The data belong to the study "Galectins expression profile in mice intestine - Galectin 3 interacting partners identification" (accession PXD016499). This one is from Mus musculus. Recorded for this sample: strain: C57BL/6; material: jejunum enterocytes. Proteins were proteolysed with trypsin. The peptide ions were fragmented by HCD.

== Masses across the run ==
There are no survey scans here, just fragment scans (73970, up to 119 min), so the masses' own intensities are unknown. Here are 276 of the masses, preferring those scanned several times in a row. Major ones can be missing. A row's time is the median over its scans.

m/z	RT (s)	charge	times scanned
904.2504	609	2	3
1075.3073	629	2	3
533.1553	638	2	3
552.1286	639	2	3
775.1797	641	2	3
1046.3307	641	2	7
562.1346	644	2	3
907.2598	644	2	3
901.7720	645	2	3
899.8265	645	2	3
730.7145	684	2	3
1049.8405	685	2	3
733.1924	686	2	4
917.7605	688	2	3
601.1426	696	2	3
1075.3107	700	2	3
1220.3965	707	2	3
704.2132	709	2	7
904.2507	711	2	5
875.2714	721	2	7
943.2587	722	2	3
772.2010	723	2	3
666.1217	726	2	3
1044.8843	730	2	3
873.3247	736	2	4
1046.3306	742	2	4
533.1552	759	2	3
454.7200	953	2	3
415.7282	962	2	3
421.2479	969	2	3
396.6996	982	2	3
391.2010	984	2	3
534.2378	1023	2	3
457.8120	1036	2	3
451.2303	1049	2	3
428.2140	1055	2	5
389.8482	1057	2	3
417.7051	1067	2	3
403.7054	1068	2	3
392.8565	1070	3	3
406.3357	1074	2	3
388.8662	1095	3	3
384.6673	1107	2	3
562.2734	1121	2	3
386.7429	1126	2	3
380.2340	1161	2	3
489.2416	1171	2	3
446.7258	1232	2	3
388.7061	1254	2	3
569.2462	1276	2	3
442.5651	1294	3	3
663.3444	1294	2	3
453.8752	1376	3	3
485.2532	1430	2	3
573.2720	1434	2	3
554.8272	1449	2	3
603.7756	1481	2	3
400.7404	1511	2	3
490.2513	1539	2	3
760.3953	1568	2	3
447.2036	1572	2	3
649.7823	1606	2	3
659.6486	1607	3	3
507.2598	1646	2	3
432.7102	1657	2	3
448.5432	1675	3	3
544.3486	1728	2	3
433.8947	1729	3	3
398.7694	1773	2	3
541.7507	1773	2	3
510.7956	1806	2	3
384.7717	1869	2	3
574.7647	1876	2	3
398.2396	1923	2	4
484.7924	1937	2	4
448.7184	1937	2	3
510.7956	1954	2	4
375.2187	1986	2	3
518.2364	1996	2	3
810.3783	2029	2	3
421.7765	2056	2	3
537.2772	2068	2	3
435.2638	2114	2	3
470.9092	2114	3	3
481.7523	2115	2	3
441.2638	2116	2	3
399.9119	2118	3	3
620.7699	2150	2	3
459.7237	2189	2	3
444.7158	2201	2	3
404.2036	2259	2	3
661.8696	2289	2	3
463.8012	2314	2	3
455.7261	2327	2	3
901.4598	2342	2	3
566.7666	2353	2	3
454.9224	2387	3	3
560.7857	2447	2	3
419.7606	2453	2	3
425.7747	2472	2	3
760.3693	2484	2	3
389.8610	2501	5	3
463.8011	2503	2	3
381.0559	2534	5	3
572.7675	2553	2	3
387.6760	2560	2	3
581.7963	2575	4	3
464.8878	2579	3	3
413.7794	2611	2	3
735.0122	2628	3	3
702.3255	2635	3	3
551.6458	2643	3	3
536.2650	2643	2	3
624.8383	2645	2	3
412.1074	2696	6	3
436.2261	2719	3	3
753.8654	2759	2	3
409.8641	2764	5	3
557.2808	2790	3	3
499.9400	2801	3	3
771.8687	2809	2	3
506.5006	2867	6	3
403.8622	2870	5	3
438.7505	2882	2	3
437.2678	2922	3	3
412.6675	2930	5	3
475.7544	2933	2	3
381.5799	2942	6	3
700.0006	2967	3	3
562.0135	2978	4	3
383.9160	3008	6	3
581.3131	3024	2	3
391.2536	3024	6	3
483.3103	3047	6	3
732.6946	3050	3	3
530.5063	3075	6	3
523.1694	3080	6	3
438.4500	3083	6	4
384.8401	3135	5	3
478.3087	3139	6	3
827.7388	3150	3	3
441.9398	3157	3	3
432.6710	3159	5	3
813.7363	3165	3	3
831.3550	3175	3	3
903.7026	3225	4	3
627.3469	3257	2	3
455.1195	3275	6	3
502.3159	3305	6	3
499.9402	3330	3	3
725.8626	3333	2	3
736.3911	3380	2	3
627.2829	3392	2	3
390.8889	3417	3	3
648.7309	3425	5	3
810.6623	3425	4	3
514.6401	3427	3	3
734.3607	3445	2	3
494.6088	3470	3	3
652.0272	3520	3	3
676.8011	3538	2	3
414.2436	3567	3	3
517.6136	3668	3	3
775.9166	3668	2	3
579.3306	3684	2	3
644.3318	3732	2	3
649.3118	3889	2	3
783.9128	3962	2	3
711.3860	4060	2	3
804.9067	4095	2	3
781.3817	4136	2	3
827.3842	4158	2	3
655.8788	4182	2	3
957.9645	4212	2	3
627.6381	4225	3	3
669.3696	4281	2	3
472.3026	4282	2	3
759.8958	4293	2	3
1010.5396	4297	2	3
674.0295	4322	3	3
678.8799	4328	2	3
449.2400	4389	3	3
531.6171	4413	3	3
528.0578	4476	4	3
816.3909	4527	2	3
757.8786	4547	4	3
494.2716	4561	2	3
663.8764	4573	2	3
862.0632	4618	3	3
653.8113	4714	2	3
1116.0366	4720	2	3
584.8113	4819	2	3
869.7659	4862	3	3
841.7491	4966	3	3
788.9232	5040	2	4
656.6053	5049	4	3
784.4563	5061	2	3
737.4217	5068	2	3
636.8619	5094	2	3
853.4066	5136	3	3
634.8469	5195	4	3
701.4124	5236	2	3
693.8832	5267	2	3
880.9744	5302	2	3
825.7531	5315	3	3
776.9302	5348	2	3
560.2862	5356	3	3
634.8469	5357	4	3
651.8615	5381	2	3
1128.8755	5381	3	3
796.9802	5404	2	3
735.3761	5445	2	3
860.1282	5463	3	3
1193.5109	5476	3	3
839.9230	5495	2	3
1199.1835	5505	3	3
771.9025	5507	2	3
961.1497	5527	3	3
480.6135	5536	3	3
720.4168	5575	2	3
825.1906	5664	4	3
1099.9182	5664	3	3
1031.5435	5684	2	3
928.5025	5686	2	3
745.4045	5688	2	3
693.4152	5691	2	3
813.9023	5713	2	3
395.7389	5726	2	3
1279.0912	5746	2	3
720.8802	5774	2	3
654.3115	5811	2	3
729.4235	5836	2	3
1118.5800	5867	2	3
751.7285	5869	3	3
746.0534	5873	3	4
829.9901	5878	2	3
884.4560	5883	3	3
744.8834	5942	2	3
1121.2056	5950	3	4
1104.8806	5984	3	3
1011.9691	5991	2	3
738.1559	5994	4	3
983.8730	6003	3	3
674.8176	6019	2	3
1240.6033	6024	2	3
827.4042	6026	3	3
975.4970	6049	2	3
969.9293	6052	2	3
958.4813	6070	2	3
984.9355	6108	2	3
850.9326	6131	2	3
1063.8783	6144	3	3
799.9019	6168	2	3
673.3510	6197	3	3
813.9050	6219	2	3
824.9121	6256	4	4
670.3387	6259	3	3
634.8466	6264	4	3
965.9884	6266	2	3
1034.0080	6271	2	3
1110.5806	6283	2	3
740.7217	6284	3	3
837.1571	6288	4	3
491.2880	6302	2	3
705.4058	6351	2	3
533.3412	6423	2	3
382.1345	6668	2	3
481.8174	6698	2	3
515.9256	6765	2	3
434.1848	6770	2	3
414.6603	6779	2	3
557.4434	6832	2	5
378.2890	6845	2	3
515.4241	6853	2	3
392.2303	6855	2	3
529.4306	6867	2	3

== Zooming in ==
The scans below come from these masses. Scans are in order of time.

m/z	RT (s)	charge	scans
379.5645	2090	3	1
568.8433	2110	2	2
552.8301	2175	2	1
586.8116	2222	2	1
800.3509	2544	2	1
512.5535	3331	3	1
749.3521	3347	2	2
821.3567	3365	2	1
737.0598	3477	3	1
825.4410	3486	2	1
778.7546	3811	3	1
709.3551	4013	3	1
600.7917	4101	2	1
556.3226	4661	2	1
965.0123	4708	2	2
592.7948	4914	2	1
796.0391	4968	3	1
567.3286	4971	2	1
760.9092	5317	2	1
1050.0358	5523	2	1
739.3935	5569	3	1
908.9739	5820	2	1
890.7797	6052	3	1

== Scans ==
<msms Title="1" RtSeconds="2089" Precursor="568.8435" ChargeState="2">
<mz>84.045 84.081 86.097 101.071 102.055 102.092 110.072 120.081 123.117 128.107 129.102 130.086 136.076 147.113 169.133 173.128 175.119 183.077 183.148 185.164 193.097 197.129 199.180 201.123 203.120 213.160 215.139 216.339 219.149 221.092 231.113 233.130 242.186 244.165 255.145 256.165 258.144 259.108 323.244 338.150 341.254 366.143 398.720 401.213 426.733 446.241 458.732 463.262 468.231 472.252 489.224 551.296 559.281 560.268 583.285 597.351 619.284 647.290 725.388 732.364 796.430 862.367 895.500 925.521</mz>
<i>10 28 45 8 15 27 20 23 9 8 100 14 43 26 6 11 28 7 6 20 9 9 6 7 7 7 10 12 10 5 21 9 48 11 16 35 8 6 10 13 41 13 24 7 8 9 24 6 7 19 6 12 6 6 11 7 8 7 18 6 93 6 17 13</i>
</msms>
What each peak is:
E-H2O immonium: 84.045
K-NH3 immonium: 84.081
L/I immonium: 86.097
Q immonium: 101.071
E immonium: 102.055
y1: 175.119
b2: 242.186
b3-H2O: 323.244
b3: 341.254
y7++: 398.720
y3: 401.213
y7: 796.430
y8: 895.500
Candidate: LKVPAVQPER (90%)

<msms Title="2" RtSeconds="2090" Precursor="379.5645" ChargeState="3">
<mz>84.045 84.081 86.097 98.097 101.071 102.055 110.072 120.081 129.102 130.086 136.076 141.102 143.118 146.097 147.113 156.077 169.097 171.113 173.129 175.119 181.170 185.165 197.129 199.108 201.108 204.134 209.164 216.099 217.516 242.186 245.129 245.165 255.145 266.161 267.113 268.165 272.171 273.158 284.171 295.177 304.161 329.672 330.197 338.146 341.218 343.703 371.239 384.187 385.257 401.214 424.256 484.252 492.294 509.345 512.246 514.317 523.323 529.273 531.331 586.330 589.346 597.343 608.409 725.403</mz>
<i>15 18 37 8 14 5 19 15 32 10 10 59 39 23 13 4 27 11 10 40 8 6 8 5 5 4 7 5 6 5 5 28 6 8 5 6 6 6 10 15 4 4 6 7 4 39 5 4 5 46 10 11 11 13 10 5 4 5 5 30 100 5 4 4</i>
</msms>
Same neutral mass as scan 1, in a different charge state and at about the same time. Recurring here: that scan's b2, y1 and y3.
What each peak is:
E-H2O immonium: 84.045
K-NH3 immonium: 84.081
L/I immonium: 86.097
Q immonium: 101.071
E immonium: 102.055
y1: 175.119
b2: 242.186
y2: 304.161
y3-NH3: 384.187
y3: 401.214
b5: 509.345
y4-NH3: 512.246
y4: 529.273
b6: 608.409
Candidate: LKVPAVQPER (99%)

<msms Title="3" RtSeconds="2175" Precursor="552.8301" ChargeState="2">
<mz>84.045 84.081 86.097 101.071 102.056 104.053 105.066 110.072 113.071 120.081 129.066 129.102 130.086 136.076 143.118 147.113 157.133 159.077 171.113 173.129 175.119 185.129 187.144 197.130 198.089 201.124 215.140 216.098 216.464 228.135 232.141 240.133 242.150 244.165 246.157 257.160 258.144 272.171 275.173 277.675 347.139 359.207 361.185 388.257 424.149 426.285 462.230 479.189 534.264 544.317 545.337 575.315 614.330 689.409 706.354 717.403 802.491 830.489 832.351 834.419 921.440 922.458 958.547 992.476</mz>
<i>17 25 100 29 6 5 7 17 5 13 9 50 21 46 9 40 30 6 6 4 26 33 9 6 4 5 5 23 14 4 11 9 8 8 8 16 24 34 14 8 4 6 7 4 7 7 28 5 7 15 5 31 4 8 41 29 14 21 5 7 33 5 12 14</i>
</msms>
What each peak is:
Q-NH3 immonium: 84.045
K-NH3 immonium: 84.081
L/I immonium: 86.097
Q immonium: 101.071
y1-H2O: 129.102
y1-NH3: 130.086
Y immonium: 136.076
y1: 147.113
y2-H2O: 257.160
y2-NH3: 258.144
y2: 275.173
b5++: 277.675
b6++: 359.207
y3: 388.257
b4: 426.285
precursor-NH3++: 544.317
a6: 689.409
b6: 717.403
a7: 802.491
b7: 830.489
b8: 958.547
Candidate: RGIVQYLQK (98%)

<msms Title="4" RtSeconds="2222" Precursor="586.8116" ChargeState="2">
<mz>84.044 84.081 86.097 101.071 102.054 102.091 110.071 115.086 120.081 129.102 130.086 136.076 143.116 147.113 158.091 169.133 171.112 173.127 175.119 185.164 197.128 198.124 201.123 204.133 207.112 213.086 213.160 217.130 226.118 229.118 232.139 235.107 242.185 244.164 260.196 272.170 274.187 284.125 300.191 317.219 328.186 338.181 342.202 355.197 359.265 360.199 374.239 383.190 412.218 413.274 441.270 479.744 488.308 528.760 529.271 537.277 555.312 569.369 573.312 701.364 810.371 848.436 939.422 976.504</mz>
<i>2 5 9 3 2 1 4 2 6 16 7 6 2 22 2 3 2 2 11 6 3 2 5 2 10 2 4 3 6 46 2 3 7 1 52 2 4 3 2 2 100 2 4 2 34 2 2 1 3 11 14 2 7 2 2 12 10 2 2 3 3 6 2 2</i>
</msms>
What each peak is:
Q-NH3 immonium: 84.044
Q immonium: 101.071
F immonium: 120.081
y1-NH3: 158.091
a2: 169.133
y1: 175.119
b2: 197.128
y2: 232.139
y3: 360.199
y9-NH3++: 528.760
y9++: 537.277
y5: 573.312
y6: 701.364
y7: 848.436
y8: 976.504
Candidate: VPQFQNVQGR (90%)

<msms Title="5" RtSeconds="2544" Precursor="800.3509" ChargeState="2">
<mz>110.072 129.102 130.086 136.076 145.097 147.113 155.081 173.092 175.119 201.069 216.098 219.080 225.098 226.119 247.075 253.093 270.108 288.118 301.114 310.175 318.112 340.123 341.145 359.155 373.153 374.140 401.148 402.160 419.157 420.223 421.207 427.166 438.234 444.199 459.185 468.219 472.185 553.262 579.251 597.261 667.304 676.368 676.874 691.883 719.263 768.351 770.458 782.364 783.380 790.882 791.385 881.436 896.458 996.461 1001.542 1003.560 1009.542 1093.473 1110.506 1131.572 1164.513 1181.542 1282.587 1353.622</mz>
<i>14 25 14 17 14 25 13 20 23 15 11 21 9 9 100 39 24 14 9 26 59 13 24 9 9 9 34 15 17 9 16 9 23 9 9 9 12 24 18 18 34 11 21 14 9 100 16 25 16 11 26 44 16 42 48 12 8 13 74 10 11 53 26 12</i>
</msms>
What each peak is:
y1-H2O: 129.102
y1-NH3: 130.086
Y immonium: 136.076
internal-AT-CO: 145.097
y1: 147.113
internal-AT-H2O: 155.081
internal-AT: 173.092
internal-TN: 216.098
a2: 219.080
b2: 247.075
internal-DAT-H2O: 270.108
internal-DAT: 288.118
internal-AND: 301.114
y2: 310.175
b3: 318.112
internal-DATA: 359.155
b4-H2O: 401.148
internal-TAND: 402.160
b4: 419.157
y3-H2O: 420.223
y3-NH3: 421.207
y3: 438.234
internal-TNDQ: 459.185
b5-H2O: 472.185
y4: 553.262
y5: 667.304
b7: 719.263
y6: 768.351
y7: 881.436
y8: 996.461
y9-NH3: 1093.473
y9: 1110.506
y10-NH3: 1164.513
y10: 1181.542
y11: 1282.587
y12: 1353.622
Candidate: MDATANDITNDQYK (99%)

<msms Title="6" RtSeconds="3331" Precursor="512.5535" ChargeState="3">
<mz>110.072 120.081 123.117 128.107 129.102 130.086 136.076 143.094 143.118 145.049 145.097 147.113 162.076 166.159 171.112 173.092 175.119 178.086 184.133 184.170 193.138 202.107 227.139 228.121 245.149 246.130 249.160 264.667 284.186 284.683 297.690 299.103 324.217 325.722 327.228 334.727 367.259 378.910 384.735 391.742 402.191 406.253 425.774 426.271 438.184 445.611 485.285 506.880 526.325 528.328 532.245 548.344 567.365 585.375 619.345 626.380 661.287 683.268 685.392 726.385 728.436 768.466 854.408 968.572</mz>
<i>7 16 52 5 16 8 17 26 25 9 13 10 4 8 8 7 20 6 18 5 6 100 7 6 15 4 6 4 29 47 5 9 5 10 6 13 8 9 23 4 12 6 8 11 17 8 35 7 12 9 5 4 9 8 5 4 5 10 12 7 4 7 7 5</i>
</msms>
What each peak is:
F immonium: 120.081
Y immonium: 136.076
a2: 143.118
b2: 171.112
y1: 175.119
precursor-NH3+++: 506.880
y4: 532.245
y5: 661.287
y10++: 683.268
Candidate: AVFQYIDENQDR with a calcium ion in place of two protons (+37.947 Da) (unlocalised) (40%)

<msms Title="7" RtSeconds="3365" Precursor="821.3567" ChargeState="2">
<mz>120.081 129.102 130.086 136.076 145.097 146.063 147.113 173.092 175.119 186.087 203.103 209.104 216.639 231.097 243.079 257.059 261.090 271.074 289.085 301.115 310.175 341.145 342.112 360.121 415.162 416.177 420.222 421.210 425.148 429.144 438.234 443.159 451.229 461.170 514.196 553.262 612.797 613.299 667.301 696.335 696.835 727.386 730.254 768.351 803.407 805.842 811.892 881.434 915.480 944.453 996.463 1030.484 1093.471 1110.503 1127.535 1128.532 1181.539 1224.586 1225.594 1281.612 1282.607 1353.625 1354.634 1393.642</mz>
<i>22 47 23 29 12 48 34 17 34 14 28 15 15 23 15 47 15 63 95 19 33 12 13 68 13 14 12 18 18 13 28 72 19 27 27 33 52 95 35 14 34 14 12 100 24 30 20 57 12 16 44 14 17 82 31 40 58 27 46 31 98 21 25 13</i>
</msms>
Compared with scan 5, this peptide measures about 42.01 Da heavier. The peaks in common include scan 5's y4, y5, y6, y7, y8, y9, y10 and y12. Shifted by that mass: that scan's b2 to 289.085, b3 to 360.121, b4 to 461.170.
What each peak is:
y1-H2O: 129.102
y1-NH3: 130.086
Y immonium: 136.076
internal-AT-CO: 145.097
a1: 146.063
y1: 147.113
internal-AT: 173.092
internal-AN: 186.087
a2: 261.090
b2-H2O: 271.074
b2: 289.085
internal-AND: 301.115
y2: 310.175
b3-H2O: 342.112
b3: 360.121
y3-H2O: 420.222
y3-NH3: 421.210
y3: 438.234
b4-H2O: 443.159
b4: 461.170
b5-H2O: 514.196
y4: 553.262
y5: 667.301
y6: 768.351
y7: 881.434
y8: 996.463
y9-NH3: 1093.471
y9: 1110.503
y10: 1181.539
y12: 1353.625
y12 isotope: 1354.634
Candidate: [+26.0157]-M[+15.9949]DATANDITNDQYK (70%)

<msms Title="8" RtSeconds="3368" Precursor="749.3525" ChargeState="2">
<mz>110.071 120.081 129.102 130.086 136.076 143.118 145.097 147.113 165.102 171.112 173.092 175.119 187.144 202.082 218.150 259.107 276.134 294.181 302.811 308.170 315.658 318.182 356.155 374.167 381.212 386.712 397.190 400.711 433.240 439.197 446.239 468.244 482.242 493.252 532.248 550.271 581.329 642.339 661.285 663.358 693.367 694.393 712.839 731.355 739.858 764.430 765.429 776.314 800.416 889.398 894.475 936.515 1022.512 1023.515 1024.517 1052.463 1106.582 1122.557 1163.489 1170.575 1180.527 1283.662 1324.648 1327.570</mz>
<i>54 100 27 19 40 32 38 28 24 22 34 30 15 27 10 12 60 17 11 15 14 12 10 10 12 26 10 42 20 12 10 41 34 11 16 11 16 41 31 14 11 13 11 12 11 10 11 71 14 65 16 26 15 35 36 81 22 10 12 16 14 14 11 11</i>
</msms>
What each peak is:
F immonium: 120.081
Y immonium: 136.076
a2: 143.118
b2: 171.112
y1: 175.119
b3: 318.182
internal-FQY: 439.197
b4: 446.239
y4: 532.248
y5: 661.285
y6: 776.314
y7: 889.398
y8: 1052.463
y9-NH3: 1163.489
y9: 1180.527
Candidate: AVFQYIDENQDR (99%)
Probably mixed in: LGHNQLHYLSM[+15.9949]GGLQISSFK/3 at m/z 749.38, with y1 147.113, y2 294.181, b3 308.170, y3 381.212, y4 468.244, b5 550.271, y5 581.329, b6 663.358, b7 800.416, y9 936.515, y11 1170.575, y12 1283.662

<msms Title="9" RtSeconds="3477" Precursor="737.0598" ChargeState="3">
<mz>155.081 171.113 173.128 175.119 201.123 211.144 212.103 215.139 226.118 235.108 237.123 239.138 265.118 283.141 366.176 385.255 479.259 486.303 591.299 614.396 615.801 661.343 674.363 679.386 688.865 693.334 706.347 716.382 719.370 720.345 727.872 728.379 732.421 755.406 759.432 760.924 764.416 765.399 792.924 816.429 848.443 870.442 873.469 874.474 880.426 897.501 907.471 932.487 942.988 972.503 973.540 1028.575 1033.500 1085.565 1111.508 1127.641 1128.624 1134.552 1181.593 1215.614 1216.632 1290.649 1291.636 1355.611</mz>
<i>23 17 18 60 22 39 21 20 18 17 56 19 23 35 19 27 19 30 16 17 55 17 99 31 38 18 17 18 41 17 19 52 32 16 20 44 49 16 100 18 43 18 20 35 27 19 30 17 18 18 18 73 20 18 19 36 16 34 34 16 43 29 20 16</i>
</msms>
What each peak is:
b2: 171.113
y1: 175.119
internal-GGP: 212.103
internal-GPA: 226.118
internal-GGPA: 283.141
y3: 385.255
b6-H2O: 479.259
y4: 486.303
y5: 614.396
y12++: 679.386
y14-H2O++: 755.406
y14++: 764.416
y15++: 792.924
y16-NH3++: 848.443
y17++: 907.471
y18++: 942.988
y9: 1028.575
y10: 1127.641
b13: 1181.593
Candidate: IGGPATQGP[+15.9949]GMVVGDELKTPIR (60%); else IGGPATQGPGM[+15.9949]VVGDELKTPIR (40%)

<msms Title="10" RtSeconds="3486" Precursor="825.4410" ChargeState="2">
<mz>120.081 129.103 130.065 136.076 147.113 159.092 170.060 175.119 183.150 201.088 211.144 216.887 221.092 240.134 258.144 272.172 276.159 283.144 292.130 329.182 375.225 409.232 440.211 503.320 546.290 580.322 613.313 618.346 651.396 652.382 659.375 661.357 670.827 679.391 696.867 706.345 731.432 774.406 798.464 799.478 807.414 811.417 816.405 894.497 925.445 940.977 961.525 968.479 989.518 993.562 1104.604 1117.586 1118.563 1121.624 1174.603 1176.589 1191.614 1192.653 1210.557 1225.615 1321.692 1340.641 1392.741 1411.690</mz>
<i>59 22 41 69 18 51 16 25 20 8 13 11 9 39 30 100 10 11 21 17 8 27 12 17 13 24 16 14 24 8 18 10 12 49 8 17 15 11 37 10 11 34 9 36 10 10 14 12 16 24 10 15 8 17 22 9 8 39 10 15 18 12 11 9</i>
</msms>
What each peak is:
y1-H2O: 129.103
Y immonium: 136.076
y1: 147.113
b3-H2O: 240.134
b3: 258.144
y2: 276.159
b4: 329.182
y3: 375.225
b5-H2O: 440.211
y4: 503.320
y5: 618.346
y11++: 661.357
y12++: 696.867
y6: 731.432
y7: 894.497
y8: 993.562
y9-NH3: 1104.604
y9: 1121.624
y10: 1192.653
y11: 1321.692
y12: 1392.741
Candidate: GSLAEAQVYLDKVEK (99%)

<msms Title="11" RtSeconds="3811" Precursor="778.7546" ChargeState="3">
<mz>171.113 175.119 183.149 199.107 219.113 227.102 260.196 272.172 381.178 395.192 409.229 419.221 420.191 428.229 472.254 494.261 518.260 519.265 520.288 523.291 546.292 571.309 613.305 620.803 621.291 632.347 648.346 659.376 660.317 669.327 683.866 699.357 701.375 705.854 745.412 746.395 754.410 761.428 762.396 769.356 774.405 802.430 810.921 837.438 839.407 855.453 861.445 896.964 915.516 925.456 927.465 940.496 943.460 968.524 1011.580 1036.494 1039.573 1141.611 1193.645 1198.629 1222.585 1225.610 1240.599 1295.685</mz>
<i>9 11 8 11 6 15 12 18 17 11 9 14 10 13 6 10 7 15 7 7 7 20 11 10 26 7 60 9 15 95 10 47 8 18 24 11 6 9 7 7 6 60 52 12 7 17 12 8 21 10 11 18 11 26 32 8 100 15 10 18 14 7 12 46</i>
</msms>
What each peak is:
internal-LG: 171.113
internal-PE-CO: 199.107
internal-PE: 227.102
y2: 260.196
internal-PGPE: 381.178
b7-H2O++: 419.221
b7++: 428.229
internal-PGPEL: 494.261
b9++: 520.288
y11++: 571.309
y14++: 683.866
b13-H2O++: 701.375
y7: 745.412
b6: 754.410
y8: 802.430
b7-H2O: 837.438
b7: 855.453
y9: 915.516
b8: 968.524
a9: 1011.580
b9: 1039.573
y11: 1141.611
b11: 1193.645
y12: 1198.629
y13: 1295.685
Candidate: VRLPC[+57.0215]QTLAPGPELGPSTAELK (99%)

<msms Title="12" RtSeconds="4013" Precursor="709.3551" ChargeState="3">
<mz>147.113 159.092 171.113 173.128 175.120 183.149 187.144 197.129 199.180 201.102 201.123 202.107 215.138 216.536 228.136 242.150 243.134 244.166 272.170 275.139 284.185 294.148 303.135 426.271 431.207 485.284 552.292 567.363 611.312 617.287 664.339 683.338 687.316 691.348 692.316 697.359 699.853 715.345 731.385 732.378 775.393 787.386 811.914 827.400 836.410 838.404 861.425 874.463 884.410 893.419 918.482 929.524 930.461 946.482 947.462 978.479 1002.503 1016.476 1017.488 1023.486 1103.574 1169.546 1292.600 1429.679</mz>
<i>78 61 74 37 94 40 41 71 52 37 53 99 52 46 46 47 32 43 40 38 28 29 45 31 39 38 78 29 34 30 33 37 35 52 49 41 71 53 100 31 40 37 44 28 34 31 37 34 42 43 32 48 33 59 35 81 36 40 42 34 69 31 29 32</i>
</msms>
What each peak is:
y1: 147.113
W immonium: 159.092
b2: 171.113
b3: 228.136
y2: 294.148
y3: 431.207
y4: 617.287
y11-CH4SO++: 683.338
y11++: 715.345
y6: 787.386
y14-CH4SO++: 861.425
y7-H2O: 884.410
y14++: 893.419
y16-CH4SO++: 946.482
y16++: 978.479
y8: 1016.476
y8 isotope: 1017.488
y10: 1292.600
y11: 1429.679
Candidate: GIGIENIHYLNDGLWHM[+15.9949]K (99%)

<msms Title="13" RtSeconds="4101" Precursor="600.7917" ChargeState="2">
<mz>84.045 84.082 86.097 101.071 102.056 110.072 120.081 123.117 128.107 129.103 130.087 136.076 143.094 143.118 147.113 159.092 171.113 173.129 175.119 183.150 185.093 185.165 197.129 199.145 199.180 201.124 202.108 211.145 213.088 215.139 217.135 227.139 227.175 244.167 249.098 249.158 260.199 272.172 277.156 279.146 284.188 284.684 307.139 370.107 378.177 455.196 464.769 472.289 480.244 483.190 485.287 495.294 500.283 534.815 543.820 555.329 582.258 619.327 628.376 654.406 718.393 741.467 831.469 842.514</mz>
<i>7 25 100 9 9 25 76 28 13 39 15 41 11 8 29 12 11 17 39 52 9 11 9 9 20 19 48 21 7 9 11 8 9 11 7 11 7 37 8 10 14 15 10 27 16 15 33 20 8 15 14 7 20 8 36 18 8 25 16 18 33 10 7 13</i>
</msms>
What each peak is:
E-H2O immonium: 84.045
L/I immonium: 86.097
E immonium: 102.056
y1: 175.119
y2: 272.172
b3: 370.107
a4: 455.196
y8++: 464.769
y4: 472.289
b4: 483.190
y5-CH4SO: 555.329
b5: 582.258
y5: 619.327
y6: 718.393
y7: 831.469
Candidate: C[+39.9949]EPIVM[+15.9949]TVPR (75%)

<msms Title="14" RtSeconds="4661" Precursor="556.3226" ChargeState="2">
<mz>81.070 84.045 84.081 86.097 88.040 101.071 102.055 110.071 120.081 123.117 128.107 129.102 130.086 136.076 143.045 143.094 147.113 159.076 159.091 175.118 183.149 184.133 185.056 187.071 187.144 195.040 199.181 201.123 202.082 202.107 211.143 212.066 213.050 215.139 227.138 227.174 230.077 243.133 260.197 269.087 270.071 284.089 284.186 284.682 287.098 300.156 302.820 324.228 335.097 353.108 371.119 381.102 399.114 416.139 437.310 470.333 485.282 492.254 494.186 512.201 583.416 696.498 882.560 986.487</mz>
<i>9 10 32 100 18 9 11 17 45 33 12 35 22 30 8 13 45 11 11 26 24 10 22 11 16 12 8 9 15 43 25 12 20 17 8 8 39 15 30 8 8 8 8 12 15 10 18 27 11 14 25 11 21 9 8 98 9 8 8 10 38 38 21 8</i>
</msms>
What each peak is:
E-H2O immonium: 84.045
K-NH3 immonium: 84.081
L/I immonium: 86.097
a1: 88.040
E immonium: 102.055
y1-H2O: 129.102
y1-NH3: 130.086
y1: 147.113
internal-GE-CO: 159.076
internal-LP-CO: 183.149
internal-GE: 187.071
internal-LL-CO: 199.181
a2: 202.082
internal-LP: 211.143
b2-H2O: 212.066
b2-NH3: 213.050
internal-EL-CO: 215.139
internal-LL: 227.174
b2: 230.077
internal-EL: 243.133
y2: 260.197
b3-H2O: 269.087
b3-NH3: 270.071
b3: 287.098
internal-GEL: 300.156
internal-LLP: 324.228
b4-NH3: 399.114
b4: 416.139
internal-LLPI: 437.310
y4: 470.333
b5-NH3: 512.201
y5: 583.416
y6: 696.498
y8: 882.560
Candidate: DNGELLPILK (99%)

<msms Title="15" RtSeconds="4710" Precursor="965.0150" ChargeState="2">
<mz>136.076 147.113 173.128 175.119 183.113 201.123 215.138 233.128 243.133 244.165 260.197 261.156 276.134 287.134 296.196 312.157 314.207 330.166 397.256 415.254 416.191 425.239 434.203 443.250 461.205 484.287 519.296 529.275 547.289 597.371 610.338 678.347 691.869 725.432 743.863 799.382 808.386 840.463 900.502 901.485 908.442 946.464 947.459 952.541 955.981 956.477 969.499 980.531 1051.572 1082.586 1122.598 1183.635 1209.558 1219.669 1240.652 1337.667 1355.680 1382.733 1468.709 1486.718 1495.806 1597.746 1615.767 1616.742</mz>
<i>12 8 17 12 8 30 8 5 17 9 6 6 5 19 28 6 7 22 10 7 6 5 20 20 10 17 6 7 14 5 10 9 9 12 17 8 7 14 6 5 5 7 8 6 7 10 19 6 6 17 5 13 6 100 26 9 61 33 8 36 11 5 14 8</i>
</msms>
What each peak is:
Y immonium: 136.076
y1: 175.119
b3: 287.134
b4-H2O: 416.191
b4: 434.203
a5: 519.296
b5-H2O: 529.275
b5: 547.289
y10++: 610.338
y11++: 691.869
y7: 980.531
y8: 1051.572
y10: 1219.669
y11: 1382.733
y12: 1495.806
Candidate: SAQFLYPAAQLQHLWR (99%)

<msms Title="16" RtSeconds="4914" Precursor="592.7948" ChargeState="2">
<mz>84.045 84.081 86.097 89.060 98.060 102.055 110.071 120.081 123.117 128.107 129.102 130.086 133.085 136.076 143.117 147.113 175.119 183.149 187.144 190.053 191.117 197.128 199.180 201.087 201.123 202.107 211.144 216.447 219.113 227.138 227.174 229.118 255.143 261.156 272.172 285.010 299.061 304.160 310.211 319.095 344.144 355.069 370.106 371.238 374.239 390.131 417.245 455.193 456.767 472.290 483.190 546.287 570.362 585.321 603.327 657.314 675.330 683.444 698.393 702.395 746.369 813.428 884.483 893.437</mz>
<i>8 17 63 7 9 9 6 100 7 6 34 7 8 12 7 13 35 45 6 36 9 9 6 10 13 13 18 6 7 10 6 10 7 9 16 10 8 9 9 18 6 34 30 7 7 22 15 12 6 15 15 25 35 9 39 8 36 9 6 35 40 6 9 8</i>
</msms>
What each peak is:
E-H2O immonium: 84.045
L/I immonium: 86.097
E immonium: 102.055
y1: 175.119
y2-NH3: 255.143
y2: 272.172
internal-PIV: 310.211
b3: 370.106
y3: 371.238
a4: 455.193
y8++: 456.767
y4: 472.290
b4: 483.190
y5-H2O: 585.321
y5: 603.327
y6: 702.395
Candidate: C[+39.9949]EPIVMTVPR (75%)

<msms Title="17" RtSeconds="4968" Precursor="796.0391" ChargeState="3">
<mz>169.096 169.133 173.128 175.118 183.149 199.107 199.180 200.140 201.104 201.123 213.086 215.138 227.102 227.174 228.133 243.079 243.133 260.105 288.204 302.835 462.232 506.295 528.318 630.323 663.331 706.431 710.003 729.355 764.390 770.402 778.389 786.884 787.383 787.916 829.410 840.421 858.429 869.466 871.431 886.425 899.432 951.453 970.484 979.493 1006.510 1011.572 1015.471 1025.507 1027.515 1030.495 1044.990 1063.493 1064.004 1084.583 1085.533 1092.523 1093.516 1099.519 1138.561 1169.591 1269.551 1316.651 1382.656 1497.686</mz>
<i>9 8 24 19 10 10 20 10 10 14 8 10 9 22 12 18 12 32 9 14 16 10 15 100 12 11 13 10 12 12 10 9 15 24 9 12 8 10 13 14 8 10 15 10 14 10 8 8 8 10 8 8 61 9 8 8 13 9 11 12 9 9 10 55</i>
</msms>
What each peak is:
b2-NH3: 243.079
b2: 260.105
y3: 462.232
y5: 630.323
y7-H2O: 840.421
y7: 858.429
y14++: 886.425
y16++: 1015.471
y17++: 1064.004
y9: 1084.583
Candidate: MQPEEDWDRDLLLDPAWEK (90%)

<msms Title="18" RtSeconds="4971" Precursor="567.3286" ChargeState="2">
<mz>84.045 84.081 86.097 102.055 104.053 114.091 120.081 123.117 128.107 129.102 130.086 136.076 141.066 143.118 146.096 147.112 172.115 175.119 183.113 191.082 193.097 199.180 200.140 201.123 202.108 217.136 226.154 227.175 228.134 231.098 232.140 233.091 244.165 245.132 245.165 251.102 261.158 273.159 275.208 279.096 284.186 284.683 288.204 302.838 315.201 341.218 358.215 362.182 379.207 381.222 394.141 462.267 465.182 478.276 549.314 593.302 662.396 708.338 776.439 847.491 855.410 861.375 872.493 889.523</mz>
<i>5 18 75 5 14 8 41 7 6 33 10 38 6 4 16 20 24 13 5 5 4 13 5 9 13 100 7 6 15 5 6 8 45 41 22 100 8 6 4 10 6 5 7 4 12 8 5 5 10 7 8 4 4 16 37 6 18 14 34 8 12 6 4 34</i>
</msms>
What each peak is:
L/I immonium: 86.097
M immonium: 104.053
F immonium: 120.081
y1: 175.119
internal-II-CO: 199.180
internal-IN-CO: 200.140
a2: 217.136
internal-II: 227.175
internal-IN: 228.134
y2: 232.140
b2: 245.132
internal-IIN: 341.218
b3: 358.215
y3-NH3: 362.182
y3: 379.207
y4: 478.276
y5: 549.314
y6: 662.396
y7: 776.439
y8-NH3: 872.493
y8: 889.523
Candidate: MIINLAVFGR (99%)
Probably mixed in: DYFDMFAPK/2 at m/z 567.25, with y1 147.112, y2 244.165, b2 279.096, y3 315.201, y4 462.267, y6 708.338, y7 855.410

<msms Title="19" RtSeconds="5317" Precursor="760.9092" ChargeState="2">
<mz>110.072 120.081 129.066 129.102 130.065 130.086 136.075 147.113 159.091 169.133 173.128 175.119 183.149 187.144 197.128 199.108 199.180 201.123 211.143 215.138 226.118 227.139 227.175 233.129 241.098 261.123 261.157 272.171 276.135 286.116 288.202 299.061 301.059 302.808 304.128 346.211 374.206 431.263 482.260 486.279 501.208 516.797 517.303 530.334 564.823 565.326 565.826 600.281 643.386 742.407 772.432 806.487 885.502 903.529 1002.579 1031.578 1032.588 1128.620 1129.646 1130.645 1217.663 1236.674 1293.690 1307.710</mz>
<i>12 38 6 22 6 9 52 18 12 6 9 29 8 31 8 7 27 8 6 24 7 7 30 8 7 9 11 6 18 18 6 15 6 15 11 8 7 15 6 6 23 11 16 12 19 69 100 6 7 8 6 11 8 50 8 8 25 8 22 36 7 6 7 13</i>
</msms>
What each peak is:
F immonium: 120.081
a1: 129.066
y1-H2O: 129.102
y1-NH3: 130.086
Y immonium: 136.075
y1: 147.113
y2: 261.157
a2: 276.135
b2-H2O: 286.116
b2: 304.128
internal-PYI: 374.206
y4: 431.263
b4-H2O: 501.208
y5: 530.334
b5-H2O: 600.281
internal-PYIVGI: 643.386
y7: 806.487
y8: 903.529
y9: 1002.579
Candidate: [+42.0106]-NFNTVPYIVGINK (85%)

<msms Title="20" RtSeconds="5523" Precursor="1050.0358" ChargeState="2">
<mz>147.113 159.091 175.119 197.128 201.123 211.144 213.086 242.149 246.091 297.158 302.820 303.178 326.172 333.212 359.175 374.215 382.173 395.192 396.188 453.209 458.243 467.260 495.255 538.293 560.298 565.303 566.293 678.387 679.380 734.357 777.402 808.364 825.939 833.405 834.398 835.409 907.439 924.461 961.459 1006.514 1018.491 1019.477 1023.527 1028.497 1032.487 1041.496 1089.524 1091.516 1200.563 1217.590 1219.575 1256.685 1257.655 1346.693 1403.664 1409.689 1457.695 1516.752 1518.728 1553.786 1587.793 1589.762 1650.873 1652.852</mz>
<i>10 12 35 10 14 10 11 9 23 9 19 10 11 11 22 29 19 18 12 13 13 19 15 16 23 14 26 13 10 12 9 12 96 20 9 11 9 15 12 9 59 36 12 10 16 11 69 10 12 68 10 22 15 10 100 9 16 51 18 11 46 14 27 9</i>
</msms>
What each peak is:
W immonium: 159.091
y1: 175.119
internal-GLA: 242.149
y2: 303.178
y3: 374.215
b5-NH3: 382.173
b6-NH3: 495.255
y4: 560.298
b7-H2O: 565.303
b7-NH3: 566.293
b8-H2O: 678.387
b8-NH3: 679.380
y6: 833.405
y7: 961.459
y8: 1018.491
y9: 1089.524
y10-NH3: 1200.563
y10: 1217.590
y11: 1403.664
y12: 1516.752
y13: 1587.793
Candidate: GLGNGLALWQAGQC[+57.0215]LWAQR (99%)

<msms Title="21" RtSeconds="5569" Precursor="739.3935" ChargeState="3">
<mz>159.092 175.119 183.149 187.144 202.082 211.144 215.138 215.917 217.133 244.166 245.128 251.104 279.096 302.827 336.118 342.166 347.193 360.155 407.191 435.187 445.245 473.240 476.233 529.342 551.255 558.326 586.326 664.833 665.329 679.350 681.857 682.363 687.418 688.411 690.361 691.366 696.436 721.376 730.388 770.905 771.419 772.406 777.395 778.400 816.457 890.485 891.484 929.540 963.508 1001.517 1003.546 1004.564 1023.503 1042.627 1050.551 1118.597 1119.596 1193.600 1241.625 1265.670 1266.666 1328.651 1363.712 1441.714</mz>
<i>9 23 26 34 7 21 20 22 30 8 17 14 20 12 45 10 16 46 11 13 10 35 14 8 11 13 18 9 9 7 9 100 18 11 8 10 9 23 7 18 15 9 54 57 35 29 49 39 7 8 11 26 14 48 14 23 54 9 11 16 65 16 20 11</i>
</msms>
What each peak is:
y1: 175.119
a2: 187.144
b2: 215.138
y5: 551.255
y13++: 664.833
y13++ isotope: 665.329
y6: 679.350
y14++: 721.376
y15++: 770.905
y19++: 1001.517
y12: 1241.625
y13: 1328.651
Candidate: TLFSNIVLSGGSTLFKGFGDR (90%)

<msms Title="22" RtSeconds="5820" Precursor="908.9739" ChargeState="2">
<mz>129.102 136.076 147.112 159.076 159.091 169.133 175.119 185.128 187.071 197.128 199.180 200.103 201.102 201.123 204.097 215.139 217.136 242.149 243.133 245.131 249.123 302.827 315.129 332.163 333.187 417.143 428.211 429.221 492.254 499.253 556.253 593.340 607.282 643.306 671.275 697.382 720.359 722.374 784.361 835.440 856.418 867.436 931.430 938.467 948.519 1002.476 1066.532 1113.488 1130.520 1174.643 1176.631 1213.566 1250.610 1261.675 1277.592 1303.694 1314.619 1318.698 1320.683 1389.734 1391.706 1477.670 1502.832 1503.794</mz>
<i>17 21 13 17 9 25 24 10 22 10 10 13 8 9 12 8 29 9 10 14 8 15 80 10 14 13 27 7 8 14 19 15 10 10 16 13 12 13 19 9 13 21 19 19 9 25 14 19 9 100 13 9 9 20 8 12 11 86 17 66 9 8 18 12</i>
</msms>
What each peak is:
a2: 159.076
y1: 175.119
internal-LA: 185.128
b2: 187.071
internal-AQ: 200.103
internal-EL-CO: 215.139
internal-QL: 242.149
internal-EL: 243.133
b3: 315.129
y3: 333.187
b4: 428.211
b5: 499.253
y5: 593.340
b7: 643.306
y6: 722.374
y10: 1174.643
y11: 1261.675
y12: 1318.698
y13: 1389.734
y14: 1502.832
Candidate: DAQLAGSPELLEFLGTR (99%)
Probably mixed in: IMSVVDPNHSGLVTFQAFIDFM[+15.9949]SR/3 at m/z 909.78, with b2 245.131, b3 332.163, y4 556.253, y6 784.361, b8 856.418, y7 931.430, y8 1002.476, y9 1130.520, b12 1250.610, y10 1277.592

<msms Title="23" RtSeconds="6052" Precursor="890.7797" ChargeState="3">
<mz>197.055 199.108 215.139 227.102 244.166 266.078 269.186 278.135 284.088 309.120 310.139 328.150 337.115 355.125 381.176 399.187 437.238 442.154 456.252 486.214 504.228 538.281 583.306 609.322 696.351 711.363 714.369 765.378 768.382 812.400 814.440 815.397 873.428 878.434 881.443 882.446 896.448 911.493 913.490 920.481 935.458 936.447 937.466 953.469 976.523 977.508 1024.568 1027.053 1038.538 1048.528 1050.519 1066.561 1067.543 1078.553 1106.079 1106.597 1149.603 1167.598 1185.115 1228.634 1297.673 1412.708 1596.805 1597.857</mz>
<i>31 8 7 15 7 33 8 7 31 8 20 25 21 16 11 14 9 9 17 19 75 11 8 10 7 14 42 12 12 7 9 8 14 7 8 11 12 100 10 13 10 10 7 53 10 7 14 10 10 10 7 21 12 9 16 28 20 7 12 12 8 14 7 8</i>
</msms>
What each peak is: no ion series assigned
Candidate: unassigned

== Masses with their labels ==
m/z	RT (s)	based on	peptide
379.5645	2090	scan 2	LKVPAVQPER
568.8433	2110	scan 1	LKVPAVQPER
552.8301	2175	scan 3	RGIVQYLQK
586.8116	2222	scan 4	VPQFQNVQGR
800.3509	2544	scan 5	MDATANDITNDQYK
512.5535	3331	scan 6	AVFQYIDENQDR and a calcium ion in place of two protons (+37.947 Da), position not fixed by the fragments (only a guess)
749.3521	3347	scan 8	AVFQYIDENQDR
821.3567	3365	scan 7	[+26.0157]-M[+15.9949]DATANDITNDQYK (uncertain)
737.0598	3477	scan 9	IGGPATQGP[+15.9949]GMVVGDELKTPIR (site uncertain)
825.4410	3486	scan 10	GSLAEAQVYLDKVEK
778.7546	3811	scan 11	VRLPC[+57.0215]QTLAPGPELGPSTAELK
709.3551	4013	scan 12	GIGIENIHYLNDGLWHM[+15.9949]K
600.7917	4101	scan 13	C[+39.9949]EPIVM[+15.9949]TVPR (uncertain)
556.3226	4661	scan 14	DNGELLPILK
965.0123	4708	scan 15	SAQFLYPAAQLQHLWR
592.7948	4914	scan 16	C[+39.9949]EPIVMTVPR (uncertain)
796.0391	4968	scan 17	MQPEEDWDRDLLLDPAWEK
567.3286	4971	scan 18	MIINLAVFGR
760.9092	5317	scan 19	[+42.0106]-NFNTVPYIVGINK
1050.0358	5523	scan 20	GLGNGLALWQAGQC[+57.0215]LWAQR
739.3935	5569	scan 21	TLFSNIVLSGGSTLFKGFGDR
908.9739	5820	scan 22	DAQLAGSPELLEFLGTR
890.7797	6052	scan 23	unlabelled